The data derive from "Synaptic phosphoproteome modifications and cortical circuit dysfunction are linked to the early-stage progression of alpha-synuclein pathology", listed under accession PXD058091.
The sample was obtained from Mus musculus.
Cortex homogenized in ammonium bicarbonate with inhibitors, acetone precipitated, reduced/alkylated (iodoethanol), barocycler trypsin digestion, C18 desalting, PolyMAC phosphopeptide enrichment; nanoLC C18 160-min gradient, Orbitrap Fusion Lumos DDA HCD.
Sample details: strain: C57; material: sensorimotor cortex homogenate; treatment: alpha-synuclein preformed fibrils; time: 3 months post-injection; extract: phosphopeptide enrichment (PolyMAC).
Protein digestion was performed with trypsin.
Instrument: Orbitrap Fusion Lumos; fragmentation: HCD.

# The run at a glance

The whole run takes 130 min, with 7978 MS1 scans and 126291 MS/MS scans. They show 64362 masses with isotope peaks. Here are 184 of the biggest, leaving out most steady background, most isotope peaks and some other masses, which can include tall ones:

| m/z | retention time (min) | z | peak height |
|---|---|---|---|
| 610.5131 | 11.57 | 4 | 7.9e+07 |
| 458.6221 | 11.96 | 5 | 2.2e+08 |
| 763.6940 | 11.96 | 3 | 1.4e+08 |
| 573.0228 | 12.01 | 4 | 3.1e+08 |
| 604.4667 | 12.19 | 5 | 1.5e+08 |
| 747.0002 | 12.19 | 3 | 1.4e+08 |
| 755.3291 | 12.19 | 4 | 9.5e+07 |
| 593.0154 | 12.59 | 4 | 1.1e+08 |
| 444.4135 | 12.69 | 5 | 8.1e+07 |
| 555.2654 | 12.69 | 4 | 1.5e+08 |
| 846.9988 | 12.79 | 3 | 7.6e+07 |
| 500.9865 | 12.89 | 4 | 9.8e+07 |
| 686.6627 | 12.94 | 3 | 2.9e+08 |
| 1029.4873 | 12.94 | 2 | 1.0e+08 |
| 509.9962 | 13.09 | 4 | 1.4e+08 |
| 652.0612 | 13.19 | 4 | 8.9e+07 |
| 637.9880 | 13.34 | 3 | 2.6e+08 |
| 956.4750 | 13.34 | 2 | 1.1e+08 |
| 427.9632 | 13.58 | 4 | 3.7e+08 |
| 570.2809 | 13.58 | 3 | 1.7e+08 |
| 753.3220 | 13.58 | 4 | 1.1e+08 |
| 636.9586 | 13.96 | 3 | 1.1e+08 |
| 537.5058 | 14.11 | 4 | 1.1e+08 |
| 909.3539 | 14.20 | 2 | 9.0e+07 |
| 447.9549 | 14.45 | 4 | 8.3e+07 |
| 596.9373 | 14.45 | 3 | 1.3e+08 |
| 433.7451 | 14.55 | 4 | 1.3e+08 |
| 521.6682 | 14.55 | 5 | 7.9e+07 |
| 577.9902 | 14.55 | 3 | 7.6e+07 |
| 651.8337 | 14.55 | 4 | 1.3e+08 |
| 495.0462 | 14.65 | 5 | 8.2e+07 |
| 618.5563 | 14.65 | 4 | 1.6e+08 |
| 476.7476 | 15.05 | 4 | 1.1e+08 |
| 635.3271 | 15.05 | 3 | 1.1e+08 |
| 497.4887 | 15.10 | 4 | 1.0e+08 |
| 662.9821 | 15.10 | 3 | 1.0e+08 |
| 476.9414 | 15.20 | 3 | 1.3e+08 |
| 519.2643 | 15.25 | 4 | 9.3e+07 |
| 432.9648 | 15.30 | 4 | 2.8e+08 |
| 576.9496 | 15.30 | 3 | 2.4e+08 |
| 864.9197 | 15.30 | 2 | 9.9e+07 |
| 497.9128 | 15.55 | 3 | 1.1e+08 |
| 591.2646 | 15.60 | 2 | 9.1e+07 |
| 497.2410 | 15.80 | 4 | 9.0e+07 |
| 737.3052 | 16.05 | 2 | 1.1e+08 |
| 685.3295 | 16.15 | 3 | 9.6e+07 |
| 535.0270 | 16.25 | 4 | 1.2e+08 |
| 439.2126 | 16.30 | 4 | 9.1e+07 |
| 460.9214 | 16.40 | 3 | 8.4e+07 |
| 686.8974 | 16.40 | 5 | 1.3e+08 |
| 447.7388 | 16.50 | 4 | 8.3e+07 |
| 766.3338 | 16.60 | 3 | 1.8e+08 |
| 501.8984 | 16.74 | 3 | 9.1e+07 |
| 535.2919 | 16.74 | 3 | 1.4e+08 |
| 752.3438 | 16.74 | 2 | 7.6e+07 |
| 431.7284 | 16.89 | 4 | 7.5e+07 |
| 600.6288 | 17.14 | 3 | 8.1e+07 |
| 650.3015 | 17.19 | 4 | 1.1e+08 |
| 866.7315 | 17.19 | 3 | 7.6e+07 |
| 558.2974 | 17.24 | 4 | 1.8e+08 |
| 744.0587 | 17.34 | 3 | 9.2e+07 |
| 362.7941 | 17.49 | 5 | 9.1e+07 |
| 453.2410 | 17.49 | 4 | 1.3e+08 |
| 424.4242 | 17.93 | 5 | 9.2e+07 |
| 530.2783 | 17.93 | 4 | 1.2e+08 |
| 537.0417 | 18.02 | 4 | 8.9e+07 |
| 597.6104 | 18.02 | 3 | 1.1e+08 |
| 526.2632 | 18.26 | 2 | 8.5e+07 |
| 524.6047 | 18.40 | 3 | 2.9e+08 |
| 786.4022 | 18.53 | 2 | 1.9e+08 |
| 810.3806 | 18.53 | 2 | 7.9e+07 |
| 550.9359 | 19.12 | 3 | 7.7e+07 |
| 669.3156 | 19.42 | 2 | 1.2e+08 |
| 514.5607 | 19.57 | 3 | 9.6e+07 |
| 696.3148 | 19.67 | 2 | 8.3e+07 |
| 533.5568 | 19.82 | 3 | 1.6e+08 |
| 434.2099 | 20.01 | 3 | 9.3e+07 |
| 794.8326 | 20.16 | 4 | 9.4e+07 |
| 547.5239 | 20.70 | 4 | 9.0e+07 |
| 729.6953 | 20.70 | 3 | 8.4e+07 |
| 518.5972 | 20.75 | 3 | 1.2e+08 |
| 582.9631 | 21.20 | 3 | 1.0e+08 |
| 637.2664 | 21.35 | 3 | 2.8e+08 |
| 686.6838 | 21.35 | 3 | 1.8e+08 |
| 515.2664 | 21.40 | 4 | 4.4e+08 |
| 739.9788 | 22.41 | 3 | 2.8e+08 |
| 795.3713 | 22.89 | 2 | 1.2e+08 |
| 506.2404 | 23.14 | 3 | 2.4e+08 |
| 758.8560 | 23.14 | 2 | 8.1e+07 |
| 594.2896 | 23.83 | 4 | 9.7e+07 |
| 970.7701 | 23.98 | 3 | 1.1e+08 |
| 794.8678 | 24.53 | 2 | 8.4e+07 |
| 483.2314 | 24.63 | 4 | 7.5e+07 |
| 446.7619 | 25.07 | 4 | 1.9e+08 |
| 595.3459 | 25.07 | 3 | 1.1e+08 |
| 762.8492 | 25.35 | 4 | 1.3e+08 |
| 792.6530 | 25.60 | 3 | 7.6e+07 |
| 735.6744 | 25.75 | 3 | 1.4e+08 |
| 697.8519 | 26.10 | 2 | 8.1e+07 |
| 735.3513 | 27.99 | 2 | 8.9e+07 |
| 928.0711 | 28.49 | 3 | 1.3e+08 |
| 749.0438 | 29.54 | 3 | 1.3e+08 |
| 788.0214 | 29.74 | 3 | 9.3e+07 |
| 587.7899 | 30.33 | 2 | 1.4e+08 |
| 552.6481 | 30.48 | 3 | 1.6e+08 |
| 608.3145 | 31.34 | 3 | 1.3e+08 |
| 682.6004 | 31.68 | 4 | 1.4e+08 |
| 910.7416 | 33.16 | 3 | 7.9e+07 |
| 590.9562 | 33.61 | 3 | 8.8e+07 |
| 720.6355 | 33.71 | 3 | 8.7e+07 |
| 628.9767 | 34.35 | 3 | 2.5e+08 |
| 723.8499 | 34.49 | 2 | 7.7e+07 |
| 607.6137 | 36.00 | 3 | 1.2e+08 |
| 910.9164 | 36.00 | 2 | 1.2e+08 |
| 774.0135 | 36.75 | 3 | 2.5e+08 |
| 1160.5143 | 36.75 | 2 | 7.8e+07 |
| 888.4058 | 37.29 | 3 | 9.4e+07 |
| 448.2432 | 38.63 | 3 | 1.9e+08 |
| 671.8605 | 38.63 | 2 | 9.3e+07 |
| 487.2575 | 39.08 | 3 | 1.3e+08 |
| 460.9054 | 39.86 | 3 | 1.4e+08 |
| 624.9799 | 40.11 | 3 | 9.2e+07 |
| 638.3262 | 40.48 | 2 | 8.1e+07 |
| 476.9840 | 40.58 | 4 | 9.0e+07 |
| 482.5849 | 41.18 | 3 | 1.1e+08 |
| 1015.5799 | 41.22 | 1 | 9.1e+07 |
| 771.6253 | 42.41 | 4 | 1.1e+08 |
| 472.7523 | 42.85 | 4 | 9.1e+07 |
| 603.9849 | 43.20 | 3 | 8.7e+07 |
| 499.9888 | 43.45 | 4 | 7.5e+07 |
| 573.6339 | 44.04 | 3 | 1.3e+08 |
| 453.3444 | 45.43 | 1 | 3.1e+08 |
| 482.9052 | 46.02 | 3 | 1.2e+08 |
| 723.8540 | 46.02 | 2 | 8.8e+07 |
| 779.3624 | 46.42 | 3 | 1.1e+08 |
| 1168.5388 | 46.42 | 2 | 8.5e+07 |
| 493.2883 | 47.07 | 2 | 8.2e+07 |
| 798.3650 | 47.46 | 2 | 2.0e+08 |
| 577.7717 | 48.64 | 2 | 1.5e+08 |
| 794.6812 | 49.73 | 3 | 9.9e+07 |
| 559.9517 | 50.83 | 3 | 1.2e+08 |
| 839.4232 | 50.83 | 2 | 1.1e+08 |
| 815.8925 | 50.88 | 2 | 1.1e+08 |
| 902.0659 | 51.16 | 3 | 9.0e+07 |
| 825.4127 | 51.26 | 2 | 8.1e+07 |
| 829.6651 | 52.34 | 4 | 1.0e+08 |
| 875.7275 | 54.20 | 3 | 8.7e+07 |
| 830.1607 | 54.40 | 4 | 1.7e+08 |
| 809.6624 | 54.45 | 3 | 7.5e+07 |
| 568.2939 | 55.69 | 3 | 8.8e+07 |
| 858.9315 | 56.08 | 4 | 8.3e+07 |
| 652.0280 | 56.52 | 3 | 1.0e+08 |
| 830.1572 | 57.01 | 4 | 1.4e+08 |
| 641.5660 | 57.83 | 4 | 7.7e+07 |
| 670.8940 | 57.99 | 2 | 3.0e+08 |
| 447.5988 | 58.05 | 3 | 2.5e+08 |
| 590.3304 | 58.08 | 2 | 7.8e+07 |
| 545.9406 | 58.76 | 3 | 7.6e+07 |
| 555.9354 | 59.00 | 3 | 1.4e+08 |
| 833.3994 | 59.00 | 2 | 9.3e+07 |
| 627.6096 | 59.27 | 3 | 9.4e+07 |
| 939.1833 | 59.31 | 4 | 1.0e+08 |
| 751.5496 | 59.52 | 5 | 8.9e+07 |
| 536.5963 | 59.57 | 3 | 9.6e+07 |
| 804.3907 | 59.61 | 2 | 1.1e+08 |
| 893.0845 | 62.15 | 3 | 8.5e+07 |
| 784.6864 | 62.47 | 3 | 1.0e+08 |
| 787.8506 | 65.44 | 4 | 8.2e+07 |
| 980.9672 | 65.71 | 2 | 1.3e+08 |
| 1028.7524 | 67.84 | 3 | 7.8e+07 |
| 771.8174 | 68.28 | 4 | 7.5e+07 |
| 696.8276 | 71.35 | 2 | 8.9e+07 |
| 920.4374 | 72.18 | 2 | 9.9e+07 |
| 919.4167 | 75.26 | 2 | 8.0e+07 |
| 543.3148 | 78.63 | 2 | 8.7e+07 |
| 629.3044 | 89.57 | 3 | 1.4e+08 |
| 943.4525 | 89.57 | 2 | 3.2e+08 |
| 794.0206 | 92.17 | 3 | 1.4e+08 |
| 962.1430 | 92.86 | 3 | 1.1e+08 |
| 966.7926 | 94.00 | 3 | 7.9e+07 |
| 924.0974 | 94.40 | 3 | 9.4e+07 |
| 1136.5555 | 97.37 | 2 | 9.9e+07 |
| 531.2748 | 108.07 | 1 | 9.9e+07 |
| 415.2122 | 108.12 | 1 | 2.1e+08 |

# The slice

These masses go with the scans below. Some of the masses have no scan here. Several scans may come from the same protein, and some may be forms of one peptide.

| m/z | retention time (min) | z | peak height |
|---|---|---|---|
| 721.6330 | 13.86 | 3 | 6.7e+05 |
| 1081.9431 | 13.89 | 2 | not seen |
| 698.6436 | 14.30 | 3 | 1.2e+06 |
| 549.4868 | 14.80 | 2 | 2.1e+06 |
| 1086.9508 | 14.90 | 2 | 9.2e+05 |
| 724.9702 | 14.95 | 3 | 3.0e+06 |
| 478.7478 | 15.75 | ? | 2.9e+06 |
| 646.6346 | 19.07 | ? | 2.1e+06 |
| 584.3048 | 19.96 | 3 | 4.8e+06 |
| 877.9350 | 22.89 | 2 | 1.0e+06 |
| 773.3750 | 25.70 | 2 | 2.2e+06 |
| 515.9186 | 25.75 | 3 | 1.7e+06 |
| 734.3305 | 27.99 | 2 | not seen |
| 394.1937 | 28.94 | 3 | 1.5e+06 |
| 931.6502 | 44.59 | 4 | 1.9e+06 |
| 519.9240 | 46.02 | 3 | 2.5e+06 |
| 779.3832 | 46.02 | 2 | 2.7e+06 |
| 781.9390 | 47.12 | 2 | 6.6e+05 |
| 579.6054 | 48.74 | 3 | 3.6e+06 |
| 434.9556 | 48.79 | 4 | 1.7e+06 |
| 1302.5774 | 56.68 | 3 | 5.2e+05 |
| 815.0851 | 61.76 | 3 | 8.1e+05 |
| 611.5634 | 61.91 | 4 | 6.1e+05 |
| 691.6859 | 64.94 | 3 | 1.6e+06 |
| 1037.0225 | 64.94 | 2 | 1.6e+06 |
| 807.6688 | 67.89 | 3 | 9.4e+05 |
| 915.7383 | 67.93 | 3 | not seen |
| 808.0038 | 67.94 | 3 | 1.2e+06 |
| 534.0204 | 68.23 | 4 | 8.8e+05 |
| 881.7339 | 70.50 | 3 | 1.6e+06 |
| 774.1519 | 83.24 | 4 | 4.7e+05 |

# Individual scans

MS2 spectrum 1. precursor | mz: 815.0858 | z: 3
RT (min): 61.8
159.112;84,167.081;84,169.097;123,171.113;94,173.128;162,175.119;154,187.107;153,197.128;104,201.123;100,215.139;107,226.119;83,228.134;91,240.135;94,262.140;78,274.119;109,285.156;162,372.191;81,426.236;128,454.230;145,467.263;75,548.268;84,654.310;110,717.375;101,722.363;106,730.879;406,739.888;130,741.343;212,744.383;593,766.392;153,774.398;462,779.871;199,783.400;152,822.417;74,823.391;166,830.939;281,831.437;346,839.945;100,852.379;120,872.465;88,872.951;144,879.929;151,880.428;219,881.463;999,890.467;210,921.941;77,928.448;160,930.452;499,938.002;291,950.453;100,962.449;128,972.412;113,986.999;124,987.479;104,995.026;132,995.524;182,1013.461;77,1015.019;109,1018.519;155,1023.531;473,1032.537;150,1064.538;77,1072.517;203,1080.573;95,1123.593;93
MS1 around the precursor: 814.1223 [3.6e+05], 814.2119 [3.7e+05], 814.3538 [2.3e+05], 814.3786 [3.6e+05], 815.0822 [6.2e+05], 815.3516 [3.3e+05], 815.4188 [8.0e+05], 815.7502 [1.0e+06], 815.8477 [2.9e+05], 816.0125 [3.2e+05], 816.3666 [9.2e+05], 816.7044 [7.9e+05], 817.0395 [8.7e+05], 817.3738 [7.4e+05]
Matched peaks:
- y1 +R, 175.119
- y4 +QMN, 548.268
- y6 +PV, 744.383
- y13^2, 779.871
- y14^2 +S, 823.391
- y15^2 +L, 879.929
- y16^2 +T, 930.452
- y17^2 +I, 986.999
- y19^2 +GN, 1072.517
- b2 +VS, 187.107
- y8-H3PO4, 950.453
- y13-H3PO4^2, 730.879
- y14-H3PO4^2, 774.398
- y15-H3PO4^2, 830.939
- y16-H3PO4^2, 881.463
- y16-NH3^2, 921.941
- y17-H3PO4^2, 938.002
- y18-H3PO4^2, 995.026
- y19-H3PO4^2, 1023.531
- y21-H3PO4^2, 1123.593
- b2-H2O, 169.097
- b5-NH3, 454.230
- a2, 159.112
- internal-IG, 171.113
- internal-SI-CO, 173.128
- internal-PV, 197.128
- internal-SI, 201.123
- internal-IT, 215.139
- internal-NI, 228.134
- internal-IGN, 285.156
- internal-SIGN, 372.191
- y15-H3PO4^2 M+1, 831.437
- y15^2 M+1, 880.428
- y18-H3PO4^2 M+1, 995.524
Suggested sequence: VSIGNITLSPAVSRHS[+79.9663]PVQMNR
ID confidence: probable, 90%
Could also be: VSIGNITLSPAVS[+79.9663]RHSPVQMNR (unlikely, 5%)
Positional isomers that this scan does not fully resolve.

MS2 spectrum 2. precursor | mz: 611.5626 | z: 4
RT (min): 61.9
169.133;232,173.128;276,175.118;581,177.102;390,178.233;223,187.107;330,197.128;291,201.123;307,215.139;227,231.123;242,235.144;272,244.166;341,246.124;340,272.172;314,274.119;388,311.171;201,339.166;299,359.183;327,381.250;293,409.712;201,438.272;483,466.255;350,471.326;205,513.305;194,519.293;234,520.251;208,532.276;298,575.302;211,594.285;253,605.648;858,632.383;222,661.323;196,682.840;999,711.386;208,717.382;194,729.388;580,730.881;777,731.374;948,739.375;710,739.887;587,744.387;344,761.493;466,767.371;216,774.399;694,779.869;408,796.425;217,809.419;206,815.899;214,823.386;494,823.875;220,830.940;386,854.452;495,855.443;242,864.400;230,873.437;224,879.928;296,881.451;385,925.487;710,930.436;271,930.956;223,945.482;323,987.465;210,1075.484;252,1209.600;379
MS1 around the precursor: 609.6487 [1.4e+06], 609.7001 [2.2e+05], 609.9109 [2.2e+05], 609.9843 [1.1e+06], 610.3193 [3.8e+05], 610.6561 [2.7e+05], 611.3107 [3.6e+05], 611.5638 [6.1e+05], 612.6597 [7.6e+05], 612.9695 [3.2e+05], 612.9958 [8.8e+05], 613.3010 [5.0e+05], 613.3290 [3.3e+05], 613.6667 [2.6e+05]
The same neutral mass as scan 1, in a different charge state and at about the same time. The peaks in common include scan 1's b2, y1, y6, y13^2, y14^2, y15^2 and y16^2.
Matched peaks:
- y1 +R, 175.118
- y6, 744.387
- y13^2, 779.869
- y13^3, 520.251
- y14^2 +S, 823.386
- y15^2 +L, 879.928
- y16^2 +T, 930.436
- b2 +VS, 187.107
- y13-H3PO4^2, 730.881
- y14-H3PO4^2, 774.399
- y15-H3PO4^2, 830.940
- y16-H3PO4^2, 881.451
Suggested sequence: VSIGNITLSPAVSRHS[+79.9663]PVQMNR
ID confidence: likely, 65%
Could also be: VSIGNITLSPAVS[+79.9663]RHSPVQMNR (unlikely, 20%); VSIGNITLS[+79.9663]PAVSRHSPVQMNR (unlikely, 5%)
Positional isomers that this scan does not fully resolve.

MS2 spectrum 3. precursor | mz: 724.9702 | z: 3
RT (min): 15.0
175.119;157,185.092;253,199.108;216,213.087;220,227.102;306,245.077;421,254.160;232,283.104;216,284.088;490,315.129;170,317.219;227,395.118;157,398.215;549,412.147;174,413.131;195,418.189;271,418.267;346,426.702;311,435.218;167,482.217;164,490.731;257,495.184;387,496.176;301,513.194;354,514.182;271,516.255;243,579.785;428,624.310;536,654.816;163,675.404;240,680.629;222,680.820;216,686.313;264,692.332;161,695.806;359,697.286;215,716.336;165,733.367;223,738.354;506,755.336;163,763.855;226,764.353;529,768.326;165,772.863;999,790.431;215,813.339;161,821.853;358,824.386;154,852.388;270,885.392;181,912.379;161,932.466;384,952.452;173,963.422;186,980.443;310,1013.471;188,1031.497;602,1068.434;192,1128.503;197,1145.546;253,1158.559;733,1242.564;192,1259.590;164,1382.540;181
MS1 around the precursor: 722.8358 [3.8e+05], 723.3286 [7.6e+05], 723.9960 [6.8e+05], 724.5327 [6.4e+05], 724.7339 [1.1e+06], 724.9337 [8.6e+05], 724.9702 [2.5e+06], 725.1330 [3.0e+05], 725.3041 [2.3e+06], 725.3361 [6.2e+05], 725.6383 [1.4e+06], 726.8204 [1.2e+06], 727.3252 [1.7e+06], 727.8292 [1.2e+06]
Matched peaks:
- y3 +GLK, 317.219
- y4 +T, 418.267
- y6 +EK, 675.404
- y7 +D, 790.431
- y15^2, 821.853
- y10-H3PO4, 1031.497
- y10-H3PO4^2, 516.255
- y11-H3PO4, 1145.546
- y12-H3PO4, 1259.590
- y13-H3PO4^2, 680.820
- y15-H3PO4^2, 772.863
- y15-NH3^2, 813.339
- b3-H2O, 283.104
- b3-NH3, 284.088
- b4-H2O, 412.147
- b4-NH3, 413.131
- b5-H2O, 513.194
- b5-NH3, 514.182
- b7-H2O, 697.286
- b9-H2O, 912.379
Suggested sequence: QGDETPSTNNGS[+79.9663]DDEKTGLK
ID confidence: probable, 90%

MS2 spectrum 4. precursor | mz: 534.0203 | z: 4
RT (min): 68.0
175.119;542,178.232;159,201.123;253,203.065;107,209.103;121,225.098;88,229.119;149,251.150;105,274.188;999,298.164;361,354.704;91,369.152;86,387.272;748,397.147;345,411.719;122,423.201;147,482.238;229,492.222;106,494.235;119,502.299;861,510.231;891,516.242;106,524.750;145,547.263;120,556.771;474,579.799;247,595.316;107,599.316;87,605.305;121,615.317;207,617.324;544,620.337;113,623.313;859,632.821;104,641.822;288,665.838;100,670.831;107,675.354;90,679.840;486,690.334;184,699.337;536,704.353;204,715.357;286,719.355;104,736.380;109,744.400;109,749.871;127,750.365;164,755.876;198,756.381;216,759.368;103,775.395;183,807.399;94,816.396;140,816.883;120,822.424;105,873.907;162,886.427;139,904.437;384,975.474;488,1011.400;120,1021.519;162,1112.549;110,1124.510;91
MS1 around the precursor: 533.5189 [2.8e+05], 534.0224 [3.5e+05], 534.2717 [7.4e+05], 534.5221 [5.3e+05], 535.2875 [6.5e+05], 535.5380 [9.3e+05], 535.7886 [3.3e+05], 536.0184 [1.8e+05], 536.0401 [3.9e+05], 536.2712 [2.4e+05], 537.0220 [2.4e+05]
Matched peaks:
- y1 +R, 175.119
- y2 +V, 274.188
- y3 +L, 387.272
- y4 +D, 502.299
- y5 +D, 617.324
- y6 +S, 704.353
- y7 +A, 775.395
- y8 +E, 904.437
- y9 +A, 975.474
- y10^2 +H, 556.771
- y12^2 +GL, 641.822
- y13^2 +D, 699.337
- y14^2 +I, 755.876
- b4, 397.147
- b5 +L, 510.231
- b6 +I, 623.313
- b11^2, 579.799
- b12^2 +A, 615.317
- b13^2 +E, 679.840
- b14^2 +A, 715.357
- b17^2 +SDD, 873.907
- y5-H2O, 599.316
- y8-H2O, 886.427
- y12-H2O^2, 632.821
- y13-H2O^2, 690.334
- b5-H2O, 492.222
- b6-H2O, 605.305
- b13-H2O^2, 670.831
- b15-H2O^2, 749.871
- a4, 369.152
- a5, 482.238
- a6, 595.316
- internal-ID-CO, 201.123
- internal-SD, 203.065
- internal-HA, 209.103
- internal-SH, 225.098
- internal-ID, 229.119
- internal-HL, 251.150
- internal-DGLH, 423.201
- y14^2 M+1, 756.381
Suggested sequence: DGSHLIIDGLHAEASDDLVR
ID confidence: confident, 99%

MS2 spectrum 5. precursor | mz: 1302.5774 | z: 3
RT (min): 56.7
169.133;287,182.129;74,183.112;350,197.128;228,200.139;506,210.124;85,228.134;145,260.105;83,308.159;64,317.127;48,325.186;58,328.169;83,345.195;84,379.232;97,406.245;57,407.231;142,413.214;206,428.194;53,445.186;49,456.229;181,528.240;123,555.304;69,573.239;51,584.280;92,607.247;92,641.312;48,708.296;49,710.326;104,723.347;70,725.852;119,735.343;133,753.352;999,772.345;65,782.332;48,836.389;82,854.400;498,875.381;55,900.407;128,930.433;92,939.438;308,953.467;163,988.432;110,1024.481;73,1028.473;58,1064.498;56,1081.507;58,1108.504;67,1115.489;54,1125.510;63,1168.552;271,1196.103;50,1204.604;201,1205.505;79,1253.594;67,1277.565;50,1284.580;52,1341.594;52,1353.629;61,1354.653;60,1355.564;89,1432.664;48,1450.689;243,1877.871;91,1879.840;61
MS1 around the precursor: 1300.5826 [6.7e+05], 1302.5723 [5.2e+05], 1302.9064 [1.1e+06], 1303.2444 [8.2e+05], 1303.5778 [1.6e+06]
Matched peaks:
- y3 +HEK, 413.214
- y4 +D, 528.240
- y6 +PQ, 753.352
- y7 +T, 854.400
- y8 +V, 953.467
- y10 +SQ, 1168.552
- y12 +GQ, 1353.629
- y13 +P, 1450.689
- y13^2, 725.852
- y18^2, 988.432
- b2 +QV, 228.134
- b3 +P, 325.186
- y6-H2O, 735.343
- y7-H2O, 836.389
- y9-NH3, 1064.498
- y18-H3PO4, 1877.871
- y18-H3PO4^2, 939.438
- y21-H2O^2, 1115.489
- b2-H2O, 210.124
- b3-NH3, 308.159
- b4-H2O, 406.245
- b4-NH3, 407.231
- b7-NH3, 723.347
- a2, 200.139
- internal-VP-CO, 169.133
- internal-VP, 197.128
- internal-MQ, 260.105
- internal-MQG, 317.127
- internal-PVM, 328.169
- internal-PVMQ, 456.229
- internal-PQDHE, 607.247
Suggested sequence: QVPVMQGAGMQGASMQGGSQPGGFS[+79.9663]PGQSQVTPQDHEK
ID confidence: probable, 90%

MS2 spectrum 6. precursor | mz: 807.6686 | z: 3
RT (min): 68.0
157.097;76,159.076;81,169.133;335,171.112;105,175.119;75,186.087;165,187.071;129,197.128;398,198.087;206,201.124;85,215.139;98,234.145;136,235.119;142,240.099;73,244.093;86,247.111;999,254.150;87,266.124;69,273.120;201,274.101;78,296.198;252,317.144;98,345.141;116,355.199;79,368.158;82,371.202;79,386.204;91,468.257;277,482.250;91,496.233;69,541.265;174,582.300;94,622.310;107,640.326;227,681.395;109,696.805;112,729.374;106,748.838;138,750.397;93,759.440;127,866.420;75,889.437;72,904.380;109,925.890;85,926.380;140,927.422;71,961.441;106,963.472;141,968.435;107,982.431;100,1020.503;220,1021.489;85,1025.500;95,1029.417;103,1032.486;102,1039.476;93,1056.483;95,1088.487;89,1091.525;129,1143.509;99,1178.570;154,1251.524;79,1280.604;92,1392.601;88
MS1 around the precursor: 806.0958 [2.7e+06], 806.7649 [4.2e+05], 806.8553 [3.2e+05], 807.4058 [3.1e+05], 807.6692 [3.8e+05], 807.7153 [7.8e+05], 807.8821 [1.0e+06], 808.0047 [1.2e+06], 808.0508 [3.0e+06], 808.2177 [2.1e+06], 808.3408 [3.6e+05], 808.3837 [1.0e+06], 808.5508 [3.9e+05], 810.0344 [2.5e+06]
Matched peaks: -
Suggested sequence: unassigned

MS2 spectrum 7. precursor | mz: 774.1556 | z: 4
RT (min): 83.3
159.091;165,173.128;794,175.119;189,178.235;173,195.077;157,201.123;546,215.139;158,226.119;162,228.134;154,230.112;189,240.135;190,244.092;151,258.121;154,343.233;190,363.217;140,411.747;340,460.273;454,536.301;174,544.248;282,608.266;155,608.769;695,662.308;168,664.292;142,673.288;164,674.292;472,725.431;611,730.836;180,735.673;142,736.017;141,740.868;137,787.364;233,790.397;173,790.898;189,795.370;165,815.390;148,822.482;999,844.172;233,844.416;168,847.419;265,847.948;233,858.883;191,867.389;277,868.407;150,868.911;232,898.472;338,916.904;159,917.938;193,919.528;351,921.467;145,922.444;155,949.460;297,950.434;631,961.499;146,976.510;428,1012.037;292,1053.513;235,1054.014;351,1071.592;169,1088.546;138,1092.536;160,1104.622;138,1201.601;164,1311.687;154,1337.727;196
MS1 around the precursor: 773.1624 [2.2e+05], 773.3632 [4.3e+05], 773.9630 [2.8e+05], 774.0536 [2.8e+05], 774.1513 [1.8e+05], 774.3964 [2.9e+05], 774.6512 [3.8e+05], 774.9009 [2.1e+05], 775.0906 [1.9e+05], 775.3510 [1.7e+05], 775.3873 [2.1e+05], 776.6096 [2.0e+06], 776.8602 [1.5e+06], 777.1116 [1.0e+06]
Matched peaks:
- y1 +R, 175.119
- y7, 725.431
- y7^2, 363.217
- y8 +P, 822.482
- y8^2, 411.747
- y9 +P, 919.528
- y9^2, 460.273
- b2 +LS, 201.123
- b3-H2O, 240.135
- a2, 173.128
Suggested sequence: LSGINEIPRPFS[+79.9663]PPVTSNTSPPPTAPLAR
ID confidence: unlikely, 25%
Could also be: LSGINEIPRPFSPPVTSNTS[+79.9663]PPPTAPLAR (unlikely, 20%); LSGINEIPRPFSPPVTS[+79.9663]NTSPPPTAPLAR (unlikely, 10%)
Positional isomers that this scan does not fully resolve.

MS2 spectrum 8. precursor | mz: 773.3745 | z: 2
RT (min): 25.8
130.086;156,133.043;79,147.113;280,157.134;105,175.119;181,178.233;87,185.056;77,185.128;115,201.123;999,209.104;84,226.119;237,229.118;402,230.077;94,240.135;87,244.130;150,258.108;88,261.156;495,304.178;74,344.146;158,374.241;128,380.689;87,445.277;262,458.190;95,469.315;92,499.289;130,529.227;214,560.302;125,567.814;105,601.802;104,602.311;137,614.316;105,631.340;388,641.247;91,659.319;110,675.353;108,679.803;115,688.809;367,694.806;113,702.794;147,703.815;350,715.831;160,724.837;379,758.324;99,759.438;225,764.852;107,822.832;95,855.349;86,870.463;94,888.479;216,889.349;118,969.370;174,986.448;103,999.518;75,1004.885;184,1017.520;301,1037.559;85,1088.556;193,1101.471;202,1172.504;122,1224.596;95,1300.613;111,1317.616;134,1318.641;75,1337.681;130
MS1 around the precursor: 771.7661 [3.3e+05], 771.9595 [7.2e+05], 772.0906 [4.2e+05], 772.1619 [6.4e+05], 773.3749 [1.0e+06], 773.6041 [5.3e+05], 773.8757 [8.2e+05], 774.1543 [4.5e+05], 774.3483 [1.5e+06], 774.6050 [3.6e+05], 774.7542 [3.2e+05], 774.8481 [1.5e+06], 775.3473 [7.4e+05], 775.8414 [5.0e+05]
Matched peaks:
- y1 +K, 147.113
- y2 +N, 261.156
- y3 +L, 374.241
- y4 +A, 445.277
- y5 +D, 560.302
- y6 +A, 631.340
- y7 +K, 759.438
- y8 +E, 888.479
- y9 +E, 1017.520
- y10 +A, 1088.556
- y11^2 +N, 601.802
- y12 +D, 1317.616
- y12^2, 659.319
- b2 +DL, 229.118
- b3 +D, 344.146
- b4 +N, 458.190
- b5 +A, 529.227
- b9, 986.448
- b10 +D, 1101.471
- b11 +A, 1172.504
- y1-NH3, 130.086
- y2-NH3, 244.130
- y6-NH3, 614.316
- y8-H2O, 870.463
- y9-H2O, 999.518
- y12-NH3, 1300.613
- b6-NH3, 641.247
- a2, 201.123
- precursor-NH3^2, 764.852
- internal-AL-CO, 157.134
- internal-AL, 185.128
- internal-DN, 230.077
- internal-ADA, 258.108
Suggested sequence: DLDNAEEKADALNK
ID confidence: confident, 99%

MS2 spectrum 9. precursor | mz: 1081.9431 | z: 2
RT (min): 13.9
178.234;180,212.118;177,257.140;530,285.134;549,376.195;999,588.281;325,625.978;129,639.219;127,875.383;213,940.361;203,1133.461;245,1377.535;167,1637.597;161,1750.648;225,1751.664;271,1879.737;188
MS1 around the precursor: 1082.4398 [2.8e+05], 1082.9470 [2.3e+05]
Matched peaks:
- y4, 376.195
- y6 +PD, 588.281
- y9 +EAS, 875.383
- y11 +EE, 1133.461
- y13 +ED, 1377.535
- y16 +DEE, 1750.648
- b2 +HF, 285.134
- a2, 257.140
- y16 M+1, 1751.664
Suggested sequence: HFKDEEEDEEEASPDGSGR
ID confidence: probable, 90%

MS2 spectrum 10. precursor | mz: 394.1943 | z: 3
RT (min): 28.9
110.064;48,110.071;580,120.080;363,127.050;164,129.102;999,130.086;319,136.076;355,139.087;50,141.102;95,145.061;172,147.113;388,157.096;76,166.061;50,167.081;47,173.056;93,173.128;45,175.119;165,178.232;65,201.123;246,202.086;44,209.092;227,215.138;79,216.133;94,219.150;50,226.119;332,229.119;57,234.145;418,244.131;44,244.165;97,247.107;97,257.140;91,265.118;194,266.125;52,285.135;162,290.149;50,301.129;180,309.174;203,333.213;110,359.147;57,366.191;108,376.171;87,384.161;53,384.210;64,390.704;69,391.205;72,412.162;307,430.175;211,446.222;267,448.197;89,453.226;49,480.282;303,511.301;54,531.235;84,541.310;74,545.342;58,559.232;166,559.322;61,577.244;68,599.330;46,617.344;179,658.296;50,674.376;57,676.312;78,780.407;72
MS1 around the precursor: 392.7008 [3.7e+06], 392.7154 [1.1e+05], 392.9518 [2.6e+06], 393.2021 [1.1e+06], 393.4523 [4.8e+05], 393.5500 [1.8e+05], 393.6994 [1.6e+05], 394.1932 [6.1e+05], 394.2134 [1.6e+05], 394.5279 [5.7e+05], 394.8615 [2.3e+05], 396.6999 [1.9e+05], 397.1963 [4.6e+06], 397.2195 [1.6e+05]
Matched peaks:
- y1 +K, 147.113
- y2 +S, 234.145
- y3 +V, 333.213
- y4 +F, 480.282
- y5 +H, 617.344
- y5^2, 309.174
- y6 +Y, 780.407
- y6^2, 390.704
- b2 +DG, 173.056
- y1-H2O, 129.102
- y1-NH3, 130.086
- y2-H2O, 216.133
- y5-H2O, 599.330
- y7-H2O^2, 446.222
- a2, 145.061
- a3, 244.131
- internal-GV, 157.096
- internal-VE-CO, 201.123
- internal-VE, 229.119
- internal-HF-CO, 257.140
- internal-HF, 285.135
- internal-YH, 301.129
- internal-EYH-H2O, 412.162
- internal-EYH, 430.175
- internal-YHF, 448.197
- internal-EYHF, 577.244
- immonium H, 110.071
- immonium F, 120.080
- immonium Y, 136.076
Suggested sequence: DGVEYHFVSK
ID confidence: confident, 99%

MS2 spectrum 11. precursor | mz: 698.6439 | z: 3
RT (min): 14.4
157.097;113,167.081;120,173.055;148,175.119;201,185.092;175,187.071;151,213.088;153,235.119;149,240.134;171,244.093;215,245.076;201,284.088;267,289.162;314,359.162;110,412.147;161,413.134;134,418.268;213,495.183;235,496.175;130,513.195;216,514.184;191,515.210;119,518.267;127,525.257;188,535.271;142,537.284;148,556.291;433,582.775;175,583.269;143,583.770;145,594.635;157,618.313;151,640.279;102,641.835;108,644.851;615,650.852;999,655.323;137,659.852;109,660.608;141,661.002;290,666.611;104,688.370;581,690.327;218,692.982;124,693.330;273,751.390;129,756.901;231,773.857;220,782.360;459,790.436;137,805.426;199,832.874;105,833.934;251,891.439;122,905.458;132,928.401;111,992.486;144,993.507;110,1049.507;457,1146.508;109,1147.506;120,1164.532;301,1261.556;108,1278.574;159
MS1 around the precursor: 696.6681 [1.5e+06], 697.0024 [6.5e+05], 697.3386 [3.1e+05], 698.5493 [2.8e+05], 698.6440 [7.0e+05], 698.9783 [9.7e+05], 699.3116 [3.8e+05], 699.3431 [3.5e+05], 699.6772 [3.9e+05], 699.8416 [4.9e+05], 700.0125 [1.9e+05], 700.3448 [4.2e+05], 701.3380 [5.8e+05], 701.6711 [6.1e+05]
Relative to scan 3, this peptide measures about 78.98 Da lighter. Recurring here: that scan's y4 and y7. Moved by the same mass, divided by the ion's charge: scan 3's y15^2 to 782.360.
Matched peaks:
- y4, 418.268
- y7 +DEK, 790.436
- y8 +D, 905.458
- y9 +S, 992.486
- y10 +G, 1049.507
- y10^2, 525.257
- y11 +N[+0.9840], 1164.532
- y11^2, 582.775
- y12 +N, 1278.574
- y13^2 +T, 690.327
- y15^2 +PS, 782.360
- y16^2 +T, 832.874
- y11-H2O, 1146.508
- y11-NH3, 1147.506
- y12-NH3, 1261.556
- y15-NH3^2, 773.857
- b3-NH3, 284.088
- b4-H2O, 412.147
- b4-NH3, 413.134
- b5-H2O, 513.195
- b5-NH3, 514.184
- internal-PSTNN[+0.9840], 515.210
Suggested sequence: QGDETPSTNN[+0.9840]GSDDEKTGLK
ID confidence: confident, 99%

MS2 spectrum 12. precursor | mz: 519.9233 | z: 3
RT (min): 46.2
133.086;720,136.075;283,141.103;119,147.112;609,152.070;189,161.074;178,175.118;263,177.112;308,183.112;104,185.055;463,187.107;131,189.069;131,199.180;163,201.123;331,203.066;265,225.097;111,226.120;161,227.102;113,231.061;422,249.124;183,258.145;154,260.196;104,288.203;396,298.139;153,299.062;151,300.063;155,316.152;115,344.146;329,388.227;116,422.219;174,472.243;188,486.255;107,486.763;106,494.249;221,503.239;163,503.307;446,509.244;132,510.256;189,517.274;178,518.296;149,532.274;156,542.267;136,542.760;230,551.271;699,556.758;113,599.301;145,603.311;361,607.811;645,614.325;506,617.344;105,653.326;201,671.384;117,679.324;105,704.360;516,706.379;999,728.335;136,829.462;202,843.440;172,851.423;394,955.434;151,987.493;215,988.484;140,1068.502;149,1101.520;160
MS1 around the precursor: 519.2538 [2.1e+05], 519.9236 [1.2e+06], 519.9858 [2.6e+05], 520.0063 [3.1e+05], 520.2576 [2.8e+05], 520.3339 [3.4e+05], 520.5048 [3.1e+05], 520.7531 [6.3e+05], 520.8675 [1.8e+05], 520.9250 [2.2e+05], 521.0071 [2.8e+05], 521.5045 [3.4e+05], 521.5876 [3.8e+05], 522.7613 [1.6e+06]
Matched peaks:
- y1 +K, 147.112
- y4 +SFE, 510.256
- y6 +PV, 706.379
- y7 +H, 843.440
- y7^2, 422.219
- y9 +GS, 987.493
- y9^2, 494.249
- y10 +N, 1101.520
- y10^2, 551.271
- y11^2 +L, 607.811
- b2 +DD, 231.061
- b3 +I, 344.146
- y2-H2O, 258.145
- y10-H2O^2, 542.267
- y10-NH3^2, 542.760
- y11-NH3^2, 599.301
- a2, 203.066
- a3, 316.152
Suggested sequence: DDILNGSHPVSFEK
ID confidence: confident, 99%

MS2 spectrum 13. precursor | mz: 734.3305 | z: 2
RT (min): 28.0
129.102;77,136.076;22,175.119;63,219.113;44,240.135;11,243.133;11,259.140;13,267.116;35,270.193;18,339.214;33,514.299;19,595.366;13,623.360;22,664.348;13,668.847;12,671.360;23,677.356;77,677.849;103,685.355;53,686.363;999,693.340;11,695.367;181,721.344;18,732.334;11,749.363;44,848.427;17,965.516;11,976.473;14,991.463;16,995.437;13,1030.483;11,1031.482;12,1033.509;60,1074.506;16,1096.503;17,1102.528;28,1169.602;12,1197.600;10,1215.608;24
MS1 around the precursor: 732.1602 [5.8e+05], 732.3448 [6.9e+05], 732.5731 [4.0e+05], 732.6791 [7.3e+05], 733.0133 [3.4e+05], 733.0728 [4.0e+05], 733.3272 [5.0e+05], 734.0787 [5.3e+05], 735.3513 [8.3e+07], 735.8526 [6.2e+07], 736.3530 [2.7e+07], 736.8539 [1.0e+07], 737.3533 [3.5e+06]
Matched peaks: -
Suggested sequence: no confident match

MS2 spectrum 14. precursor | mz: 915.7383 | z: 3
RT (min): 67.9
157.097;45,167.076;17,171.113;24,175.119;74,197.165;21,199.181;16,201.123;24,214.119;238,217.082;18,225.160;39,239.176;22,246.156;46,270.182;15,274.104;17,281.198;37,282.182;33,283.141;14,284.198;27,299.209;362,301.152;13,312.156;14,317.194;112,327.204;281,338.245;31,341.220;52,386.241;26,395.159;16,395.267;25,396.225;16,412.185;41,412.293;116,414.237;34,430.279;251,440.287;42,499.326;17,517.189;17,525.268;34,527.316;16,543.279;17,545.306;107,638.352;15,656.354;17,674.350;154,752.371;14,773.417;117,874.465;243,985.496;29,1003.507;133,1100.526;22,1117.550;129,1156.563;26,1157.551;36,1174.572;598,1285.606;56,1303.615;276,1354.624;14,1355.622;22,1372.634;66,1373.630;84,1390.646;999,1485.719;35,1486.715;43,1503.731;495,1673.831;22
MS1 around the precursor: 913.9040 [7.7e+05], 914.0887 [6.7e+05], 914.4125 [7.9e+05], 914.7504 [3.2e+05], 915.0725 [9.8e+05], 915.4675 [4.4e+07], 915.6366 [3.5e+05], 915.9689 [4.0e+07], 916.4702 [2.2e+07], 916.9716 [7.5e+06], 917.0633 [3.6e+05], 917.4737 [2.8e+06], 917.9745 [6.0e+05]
Matched peaks:
- y1 +R, 175.119
- y2 +A, 246.156
- y3 +A, 317.194
- y8, 874.465
- y9 +E, 1003.507
- y10 +N, 1117.550
- y11 +G, 1174.572
- b2 +GV, 157.097
- b3 +G, 214.119
- b4 +S, 301.152
- y9-H2O, 985.496
- y10-NH3, 1100.526
- y11-H2O, 1156.563
- y11-NH3, 1157.551
- y12-NH3, 1285.606
- b4-H2O, 283.141
Suggested sequence: GVGSSM[+15.9949]AQLLT[+79.9663]C[+57.0215]AAQGNEHYTGVAAR
ID confidence: possible, 50%
Could also be: GVGSS[+79.9663]M[+15.9949]AQLLTC[+57.0215]AAQGNEHYTGVAAR (possible, 40%)
Positional isomers that this scan does not fully resolve.
Probably mixed in: GVGIISEGNETVEDIAAR/2 at m/z 915.47, with b4 327.204, y4 430.279, b5 440.287, b6 527.316, y5 545.306, y6 674.350, y7 773.417, y12 1303.615, y13 1390.646, y14 1503.731, y16 1673.831

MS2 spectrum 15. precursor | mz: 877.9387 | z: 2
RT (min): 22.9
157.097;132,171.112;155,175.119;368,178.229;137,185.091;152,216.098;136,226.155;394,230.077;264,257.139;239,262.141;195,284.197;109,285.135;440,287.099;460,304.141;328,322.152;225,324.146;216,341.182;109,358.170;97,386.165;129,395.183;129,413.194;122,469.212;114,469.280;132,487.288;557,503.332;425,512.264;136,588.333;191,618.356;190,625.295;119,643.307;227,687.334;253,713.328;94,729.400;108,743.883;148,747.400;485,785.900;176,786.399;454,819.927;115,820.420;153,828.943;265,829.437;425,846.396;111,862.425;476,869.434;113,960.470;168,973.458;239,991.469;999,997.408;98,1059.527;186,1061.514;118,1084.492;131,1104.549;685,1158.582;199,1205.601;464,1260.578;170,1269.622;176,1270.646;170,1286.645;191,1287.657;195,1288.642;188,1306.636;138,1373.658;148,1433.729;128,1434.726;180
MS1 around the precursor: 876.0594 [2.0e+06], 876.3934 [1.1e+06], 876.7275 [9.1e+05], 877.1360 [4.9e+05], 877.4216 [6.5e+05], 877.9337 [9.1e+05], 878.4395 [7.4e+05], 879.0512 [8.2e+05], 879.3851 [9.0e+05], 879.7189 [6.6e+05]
Matched peaks:
- y2 +DK, 262.141
- y4 +PK, 487.288
- y5 +T, 588.333
- y8 +NEE, 960.470
- y9 +V, 1059.527
- y10 +V, 1158.582
- y11 +Q, 1286.645
- y12 +F, 1433.729
- y13^2 +H, 785.900
- b2 +SP, 185.091
- b3 +H, 322.152
- b4 +F, 469.212
- y4-H2O, 469.280
- y11-NH3, 1269.622
- b3-H2O, 304.141
- a2, 157.097
- precursor-NH3^2, 869.434
- internal-PKD, 341.182
- internal-HFQ, 413.194
- internal-HFQV, 512.264
- y11 M+1, 1287.657
- y12 M+1, 1434.726
Suggested sequence: SPHFQVVNEETPKDK
ID confidence: confident, 99%

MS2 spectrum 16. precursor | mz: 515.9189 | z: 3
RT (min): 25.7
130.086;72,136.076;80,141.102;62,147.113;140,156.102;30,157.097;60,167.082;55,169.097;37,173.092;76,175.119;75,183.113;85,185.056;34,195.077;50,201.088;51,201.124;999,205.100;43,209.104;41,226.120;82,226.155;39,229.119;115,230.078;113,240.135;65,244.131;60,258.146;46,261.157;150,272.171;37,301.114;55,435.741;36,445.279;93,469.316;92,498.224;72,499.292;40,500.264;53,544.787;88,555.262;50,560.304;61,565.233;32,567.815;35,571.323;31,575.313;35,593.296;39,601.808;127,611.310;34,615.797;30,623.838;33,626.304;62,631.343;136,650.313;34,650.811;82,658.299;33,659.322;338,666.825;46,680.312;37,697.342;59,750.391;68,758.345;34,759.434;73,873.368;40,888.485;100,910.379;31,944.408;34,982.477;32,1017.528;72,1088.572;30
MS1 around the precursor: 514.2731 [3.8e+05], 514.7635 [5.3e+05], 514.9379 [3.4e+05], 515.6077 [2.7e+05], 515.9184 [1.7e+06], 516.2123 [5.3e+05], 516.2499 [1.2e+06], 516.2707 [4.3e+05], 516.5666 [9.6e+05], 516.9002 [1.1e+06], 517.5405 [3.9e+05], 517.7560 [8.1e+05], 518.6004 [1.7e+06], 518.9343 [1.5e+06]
Same neutral mass as scan 8, in a different charge state and at about the same time. Shared peaks include scan 8's y5, y6, y7, y8, y9, y10, y11^2 and y12^2.
Matched peaks:
- y1 +K, 147.113
- y2 +N, 261.157
- y4 +AL, 445.279
- y5 +D, 560.304
- y6 +A, 631.343
- y7 +K, 759.434
- y8 +E, 888.485
- y9 +E, 1017.528
- y10 +A, 1088.572
- y10^2, 544.787
- y11^2 +N, 601.808
- y12^2 +D, 659.322
- b2 +DL, 229.119
- y1-NH3, 130.086
- y2-NH3, 244.131
- y8-H2O^2, 435.741
- y9-H2O^2, 500.264
- y11-NH3^2, 593.296
- y12-H2O^2, 650.313
- y12-NH3^2, 650.811
- a2, 201.124
- internal-AE-CO, 173.092
- internal-AE, 201.088
- internal-DN, 230.078
- internal-EK-H2O, 240.135
- internal-EK, 258.146
- internal-DNA, 301.114
Suggested sequence: DLDNAEEKADALNK
ID confidence: confident, 99%
Probably mixed in: HALLEADVAAHQDR/3 at m/z 515.93, with y1 175.119, b2 209.104, y4 555.262, y5 626.304, y6 697.342, y9 982.477

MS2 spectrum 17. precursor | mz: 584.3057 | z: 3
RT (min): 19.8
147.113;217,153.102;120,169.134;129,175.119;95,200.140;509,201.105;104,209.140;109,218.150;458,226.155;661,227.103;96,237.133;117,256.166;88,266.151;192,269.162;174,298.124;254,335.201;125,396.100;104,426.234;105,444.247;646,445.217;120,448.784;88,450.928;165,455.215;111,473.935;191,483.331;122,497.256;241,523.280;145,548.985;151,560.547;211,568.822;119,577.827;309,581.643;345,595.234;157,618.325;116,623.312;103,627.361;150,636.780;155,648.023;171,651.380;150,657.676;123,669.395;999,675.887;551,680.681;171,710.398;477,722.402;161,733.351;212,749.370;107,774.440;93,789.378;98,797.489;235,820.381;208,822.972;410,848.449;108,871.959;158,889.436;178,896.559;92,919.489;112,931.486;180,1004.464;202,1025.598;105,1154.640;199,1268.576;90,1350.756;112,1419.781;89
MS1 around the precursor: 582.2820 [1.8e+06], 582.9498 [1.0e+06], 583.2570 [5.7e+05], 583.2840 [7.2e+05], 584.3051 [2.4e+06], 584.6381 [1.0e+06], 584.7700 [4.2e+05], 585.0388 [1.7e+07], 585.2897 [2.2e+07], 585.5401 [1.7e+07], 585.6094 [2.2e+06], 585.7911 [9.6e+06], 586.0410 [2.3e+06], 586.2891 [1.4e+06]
Matched peaks:
- y1 +R, 175.119
- y8, 919.489
- b8, 889.436
- b8^2, 445.217
- y5-NH3, 618.325
- y10-H2O, 1154.640
- y10-H2O^2, 577.827
Suggested sequence: LAQVS[+79.9663]PRGINAIFER
ID confidence: possible, 45%

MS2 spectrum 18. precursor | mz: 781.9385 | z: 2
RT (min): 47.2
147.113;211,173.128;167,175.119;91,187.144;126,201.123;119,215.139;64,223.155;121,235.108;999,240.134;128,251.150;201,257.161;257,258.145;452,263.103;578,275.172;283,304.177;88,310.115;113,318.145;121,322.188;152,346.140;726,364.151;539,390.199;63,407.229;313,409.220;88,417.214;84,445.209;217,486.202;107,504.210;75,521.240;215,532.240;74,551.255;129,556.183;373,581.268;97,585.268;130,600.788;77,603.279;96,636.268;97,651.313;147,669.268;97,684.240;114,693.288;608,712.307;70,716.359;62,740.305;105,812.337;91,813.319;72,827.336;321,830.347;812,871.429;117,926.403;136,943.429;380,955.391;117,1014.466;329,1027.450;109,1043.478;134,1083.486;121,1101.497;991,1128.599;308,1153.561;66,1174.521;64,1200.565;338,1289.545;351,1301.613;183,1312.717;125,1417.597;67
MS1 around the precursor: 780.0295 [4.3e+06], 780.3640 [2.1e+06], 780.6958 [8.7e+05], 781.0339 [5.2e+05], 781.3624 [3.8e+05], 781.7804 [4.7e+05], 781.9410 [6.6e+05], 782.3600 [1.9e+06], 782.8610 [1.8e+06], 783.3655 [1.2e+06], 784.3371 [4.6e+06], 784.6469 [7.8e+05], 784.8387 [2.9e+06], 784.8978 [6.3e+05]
Matched peaks:
- y1 +R, 175.119
- y10, 1128.599
- y12 +AI, 1312.717
- b2 +HL, 251.150
- b3 +A, 322.188
- b3-H2O, 304.177
- a2, 223.155
Suggested sequence: HLAIPATQQLTVDR
ID confidence: possible, 40%
Probably mixed in: DFTVSALHGDMDQK/2 at m/z 782.36, with y1 147.113, b2 263.103, y2 275.172, b3 364.151, y3 390.199, y4 521.240, y5 636.268, y6 693.288, y7 830.347, b8 871.429, y8 943.429, y9 1014.466, b10 1043.478, y10 1101.497, b11 1174.521, y11 1200.565, b12 1289.545, y12 1301.613, b13 1417.597

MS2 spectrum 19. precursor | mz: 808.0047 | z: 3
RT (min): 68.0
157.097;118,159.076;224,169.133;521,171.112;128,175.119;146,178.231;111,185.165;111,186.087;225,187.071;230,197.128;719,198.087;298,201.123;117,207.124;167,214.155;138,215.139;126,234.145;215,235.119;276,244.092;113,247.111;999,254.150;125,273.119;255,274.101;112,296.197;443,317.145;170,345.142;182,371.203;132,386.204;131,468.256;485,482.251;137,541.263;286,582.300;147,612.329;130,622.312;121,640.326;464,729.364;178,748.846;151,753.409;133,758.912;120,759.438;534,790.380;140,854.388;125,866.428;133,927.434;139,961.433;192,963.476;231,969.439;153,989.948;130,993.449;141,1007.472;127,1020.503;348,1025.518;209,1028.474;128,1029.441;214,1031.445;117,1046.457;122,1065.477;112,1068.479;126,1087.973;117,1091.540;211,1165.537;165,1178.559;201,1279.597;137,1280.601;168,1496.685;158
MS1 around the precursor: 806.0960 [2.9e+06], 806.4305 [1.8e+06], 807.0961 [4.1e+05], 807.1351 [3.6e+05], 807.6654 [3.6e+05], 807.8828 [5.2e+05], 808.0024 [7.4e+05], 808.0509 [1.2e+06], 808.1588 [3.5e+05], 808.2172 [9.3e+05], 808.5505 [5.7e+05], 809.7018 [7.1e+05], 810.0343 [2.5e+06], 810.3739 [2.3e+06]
Matched peaks: -
Suggested sequence: unassigned

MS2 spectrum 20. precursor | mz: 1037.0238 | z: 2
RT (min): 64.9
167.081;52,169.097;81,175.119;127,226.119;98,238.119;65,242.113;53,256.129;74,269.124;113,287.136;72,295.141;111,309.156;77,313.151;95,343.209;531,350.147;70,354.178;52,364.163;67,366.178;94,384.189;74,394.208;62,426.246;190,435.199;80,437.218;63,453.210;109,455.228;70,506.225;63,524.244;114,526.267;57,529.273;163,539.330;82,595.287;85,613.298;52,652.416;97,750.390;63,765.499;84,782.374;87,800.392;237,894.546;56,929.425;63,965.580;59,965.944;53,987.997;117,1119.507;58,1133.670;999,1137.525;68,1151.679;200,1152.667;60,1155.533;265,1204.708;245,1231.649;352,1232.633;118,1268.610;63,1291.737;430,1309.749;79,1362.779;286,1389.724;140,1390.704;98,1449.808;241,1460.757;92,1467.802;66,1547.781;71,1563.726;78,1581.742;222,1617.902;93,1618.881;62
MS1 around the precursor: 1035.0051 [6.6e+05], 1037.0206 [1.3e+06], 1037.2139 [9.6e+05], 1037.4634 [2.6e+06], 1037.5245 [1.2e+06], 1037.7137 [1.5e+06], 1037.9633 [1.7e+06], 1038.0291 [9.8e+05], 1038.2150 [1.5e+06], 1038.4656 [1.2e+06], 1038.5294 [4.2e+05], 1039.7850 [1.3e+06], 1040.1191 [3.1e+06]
Matched peaks:
- y1 +R, 175.119
- y3 +PA, 343.209
- y6 +LLT[+79.9663], 750.390
- y11, 1231.649
- y13 +SA, 1389.724
- y14 +A, 1460.757
- y15 +S, 1547.781
- b6, 455.228
- b7 +A, 526.267
- b8 +S, 613.298
- y4-H3PO4, 426.246
- y5-H3PO4, 539.330
- y6-H3PO4, 652.416
- y7-H3PO4, 765.499
- y8-H3PO4, 894.546
- y9-H3PO4, 965.580
- y11-H3PO4, 1133.670
- y12-H3PO4, 1204.708
- y13-H3PO4, 1291.737
- y14-H3PO4, 1362.779
- y15-H3PO4, 1449.808
- y17-H3PO4, 1617.902
- b6-H2O, 437.218
- b8-H2O, 595.287
- internal-PA, 169.097
- internal-GPA, 226.119
- internal-PAS-H2O, 238.119
- internal-SGP, 242.113
- internal-PAS, 256.129
- internal-AASG, 287.136
- internal-ASGP, 313.151
Suggested sequence: AAASGPASASAPAAEILLT[+79.9663]PAR
ID confidence: confident, 99%

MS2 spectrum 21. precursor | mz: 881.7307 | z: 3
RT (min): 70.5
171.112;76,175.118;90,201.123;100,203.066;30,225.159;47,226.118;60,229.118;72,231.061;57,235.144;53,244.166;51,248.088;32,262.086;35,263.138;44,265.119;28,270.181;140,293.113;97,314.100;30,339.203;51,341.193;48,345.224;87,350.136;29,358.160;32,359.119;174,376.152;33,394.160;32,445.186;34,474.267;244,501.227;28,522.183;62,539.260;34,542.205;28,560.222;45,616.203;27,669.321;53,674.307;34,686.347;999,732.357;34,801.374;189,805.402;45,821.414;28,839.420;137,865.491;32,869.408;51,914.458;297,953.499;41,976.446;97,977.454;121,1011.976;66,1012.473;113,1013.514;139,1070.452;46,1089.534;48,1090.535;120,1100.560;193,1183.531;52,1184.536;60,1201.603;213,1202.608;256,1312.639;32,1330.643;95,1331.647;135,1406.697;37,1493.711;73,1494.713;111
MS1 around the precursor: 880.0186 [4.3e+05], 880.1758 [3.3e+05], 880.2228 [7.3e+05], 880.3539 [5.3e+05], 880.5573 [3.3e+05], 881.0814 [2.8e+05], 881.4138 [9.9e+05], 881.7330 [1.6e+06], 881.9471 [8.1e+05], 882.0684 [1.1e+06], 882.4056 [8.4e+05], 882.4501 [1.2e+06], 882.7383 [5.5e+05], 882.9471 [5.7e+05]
Matched peaks:
- y3 +HGK, 341.193
- y4 +C[+57.0215], 501.227
- y7 +PLQ, 839.420
- b2 +DD, 231.061
- b3 +Q, 359.119
- b4 +Y, 522.183
- a2, 203.066
Suggested sequence: DDQYVPQC[+57.0215]DDLGHFIPLQC[+57.0215]HGK with an M+1 precursor
ID confidence: unlikely, 25%
Could also be: DDQYVPQ[+0.9840]C[+57.0215]DDLGHFIPLQC[+57.0215]HGK (unlikely, 5%)

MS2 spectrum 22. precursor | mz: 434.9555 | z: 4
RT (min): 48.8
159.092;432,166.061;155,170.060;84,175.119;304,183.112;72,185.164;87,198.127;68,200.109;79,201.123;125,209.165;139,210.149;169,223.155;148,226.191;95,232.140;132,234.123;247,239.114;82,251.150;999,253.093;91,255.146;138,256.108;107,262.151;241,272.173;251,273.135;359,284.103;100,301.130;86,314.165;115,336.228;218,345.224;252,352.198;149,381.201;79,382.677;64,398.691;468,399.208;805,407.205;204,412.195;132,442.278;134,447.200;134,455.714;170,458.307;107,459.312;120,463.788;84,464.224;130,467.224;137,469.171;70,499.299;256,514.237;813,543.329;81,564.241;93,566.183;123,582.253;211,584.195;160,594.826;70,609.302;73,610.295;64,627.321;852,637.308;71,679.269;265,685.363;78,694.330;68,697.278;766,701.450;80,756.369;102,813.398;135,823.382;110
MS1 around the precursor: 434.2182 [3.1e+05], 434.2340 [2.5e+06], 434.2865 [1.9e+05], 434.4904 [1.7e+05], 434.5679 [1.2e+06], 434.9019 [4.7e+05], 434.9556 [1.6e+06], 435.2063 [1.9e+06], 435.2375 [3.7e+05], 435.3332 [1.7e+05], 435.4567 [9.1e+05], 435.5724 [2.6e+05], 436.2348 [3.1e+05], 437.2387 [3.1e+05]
Matched peaks:
- y1 +R, 175.119
- y2 +S, 262.151
- y3 +H, 399.208
- y3^2, 200.109
- y4 +D, 514.237
- y5 +L, 627.321
- y5^2, 314.165
- y6 +W, 813.398
- y6^2, 407.205
- y7^2 +N, 464.224
- b2 +LH, 251.150
- b3 +T, 352.198
- b4 +D, 467.224
- b5 +D, 582.253
- b6 +D, 697.278
- y3-H2O, 381.201
- y5-NH3, 610.295
- y6-NH3^2, 398.691
- y7-NH3^2, 455.714
- b5-H2O, 564.241
- b6-H2O, 679.269
- a2, 223.155
- internal-HT, 239.114
- internal-DH, 253.093
- internal-NW-CO, 273.135
- internal-NW, 301.130
- internal-HTDD, 469.171
- immonium W, 159.092
Suggested sequence: LHTDDDLNWLDHSR
ID confidence: confident, 99%

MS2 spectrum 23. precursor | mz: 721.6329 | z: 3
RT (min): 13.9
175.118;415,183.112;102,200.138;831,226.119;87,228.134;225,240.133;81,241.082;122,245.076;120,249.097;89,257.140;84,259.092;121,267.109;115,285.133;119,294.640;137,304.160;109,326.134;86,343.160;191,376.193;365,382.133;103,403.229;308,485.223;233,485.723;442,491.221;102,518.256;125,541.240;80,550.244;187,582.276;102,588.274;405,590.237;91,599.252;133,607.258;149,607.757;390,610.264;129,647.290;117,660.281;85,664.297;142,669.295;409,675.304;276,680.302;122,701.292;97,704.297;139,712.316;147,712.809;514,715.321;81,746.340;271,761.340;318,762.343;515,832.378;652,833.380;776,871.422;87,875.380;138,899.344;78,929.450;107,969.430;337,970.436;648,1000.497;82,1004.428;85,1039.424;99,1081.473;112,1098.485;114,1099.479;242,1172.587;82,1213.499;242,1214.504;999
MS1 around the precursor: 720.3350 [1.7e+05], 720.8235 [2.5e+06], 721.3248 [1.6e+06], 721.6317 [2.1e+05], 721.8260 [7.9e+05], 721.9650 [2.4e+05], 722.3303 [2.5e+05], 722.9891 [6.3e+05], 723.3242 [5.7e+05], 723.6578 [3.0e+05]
The same neutral mass as scan 9, in a different charge state and at about the same time. The peaks in common include that scan's b2, y4, y6 and y9.
Matched peaks:
- y1 +R, 175.118
- y4 +GSG, 376.193
- y5 +D, 491.221
- y6 +P, 588.274
- y6^2, 294.640
- y7 +S, 675.304
- y8 +A, 746.340
- y9 +E, 875.380
- y10 +E, 1004.428
- b2 +HF, 285.133
- a2, 257.140
Suggested sequence: HFKDEEEDEEEASPDGSGR
ID confidence: confident, 99%
Probably mixed in: NIDEHANEDVER/2 at m/z 720.82, with b2 228.134, y2 304.160, b3 343.160, y3 403.229, y4 518.256, b6 680.302, y6 761.340, y7 832.378, y9 1098.485, y10 1213.499

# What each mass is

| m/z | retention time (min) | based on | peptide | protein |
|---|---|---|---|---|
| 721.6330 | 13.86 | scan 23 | HFKDEEEDEEEASPDGSGR | Zbtb7a |
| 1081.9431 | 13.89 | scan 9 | HFKDEEEDEEEASPDGSGR | Zbtb7a |
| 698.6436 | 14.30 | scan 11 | QGDETPSTNN[+0.9840]GSDDEKTGLK | Rabgap1 |
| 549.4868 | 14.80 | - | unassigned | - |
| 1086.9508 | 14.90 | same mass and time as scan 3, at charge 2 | QGDETPSTNNGS[+79.9663]DDEKTGLK | Rabgap1 |
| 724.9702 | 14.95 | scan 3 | QGDETPSTNNGS[+79.9663]DDEKTGLK | Rabgap1 |
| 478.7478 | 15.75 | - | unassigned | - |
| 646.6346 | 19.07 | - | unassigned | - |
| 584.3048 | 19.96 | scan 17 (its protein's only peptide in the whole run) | LAQVS[+79.9663]PRGINAIFER (only a guess) | Cwc22rt5, if the peptide is right (rests on one peptide) |
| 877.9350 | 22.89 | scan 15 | SPHFQVVNEETPKDK | Rabgap1 |
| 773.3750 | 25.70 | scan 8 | DLDNAEEKADALNK | Rabgap1 |
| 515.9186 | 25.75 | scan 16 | DLDNAEEKADALNK | Rabgap1 |
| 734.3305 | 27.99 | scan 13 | unassigned | - |
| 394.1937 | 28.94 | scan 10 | DGVEYHFVSK | Mpp3 |
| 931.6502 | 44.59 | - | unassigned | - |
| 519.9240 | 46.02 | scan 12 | DDILNGSHPVSFEK | Tln2 |
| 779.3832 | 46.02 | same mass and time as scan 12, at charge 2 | DDILNGSHPVSFEK | Tln2 |
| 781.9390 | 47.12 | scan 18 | HLAIPATQQLTVDR (only a guess) | Nid2, if the peptide is right |
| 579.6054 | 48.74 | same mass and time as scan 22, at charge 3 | LHTDDDLNWLDHSR | Tln2 |
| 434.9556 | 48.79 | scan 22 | LHTDDDLNWLDHSR | Tln2 |
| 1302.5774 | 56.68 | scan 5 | QVPVMQGAGMQGASMQGGSQPGGFS[+79.9663]PGQSQVTPQDHEK | Cstf2 |
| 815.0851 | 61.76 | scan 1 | VSIGNITLSPAVSRHS[+79.9663]PVQMNR (site uncertain) | Fcho2 |
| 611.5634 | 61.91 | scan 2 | VSIGNITLSPAVSRHS[+79.9663]PVQMNR (site uncertain) | Fcho2 |
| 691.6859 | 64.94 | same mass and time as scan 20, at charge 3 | AAASGPASASAPAAEILLT[+79.9663]PAR | Itm2c |
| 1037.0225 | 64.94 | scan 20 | AAASGPASASAPAAEILLT[+79.9663]PAR | Itm2c |
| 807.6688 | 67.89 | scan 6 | unassigned | - |
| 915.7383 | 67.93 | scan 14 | GVGSSM[+15.9949]AQLLT[+79.9663]C[+57.0215]AAQGNEHYTGVAAR (site uncertain) | Tln2 |
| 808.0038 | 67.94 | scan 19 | unassigned | - |
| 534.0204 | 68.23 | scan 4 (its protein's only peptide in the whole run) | DGSHLIIDGLHAEASDDLVR | Mipep (rests on one peptide) |
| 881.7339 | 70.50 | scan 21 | DDQYVPQC[+57.0215]DDLGHFIPLQC[+57.0215]HGK with an M+1 precursor (only a guess) | Nid2, if the peptide is right |
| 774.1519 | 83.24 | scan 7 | LSGINEIPRPFS[+79.9663]PPVTSNTSPPPTAPLAR (only a guess) | Fcho2, if the peptide is right |

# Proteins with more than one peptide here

- Scans 3, 8, 11, 15 and 16: 3 peptides of Rab GTPase-activating protein 1 (Rabgap1, A2AWA9). These scans cover residues 31-50, 384-398 and 868-881 of its 1064 residues.
- Scans 12, 14 and 22: 3 peptides of Talin-2 (Tln2, Q71LX4). These scans cover residues 167-180, 223-236 and 1100-1125 of its 2375 residues.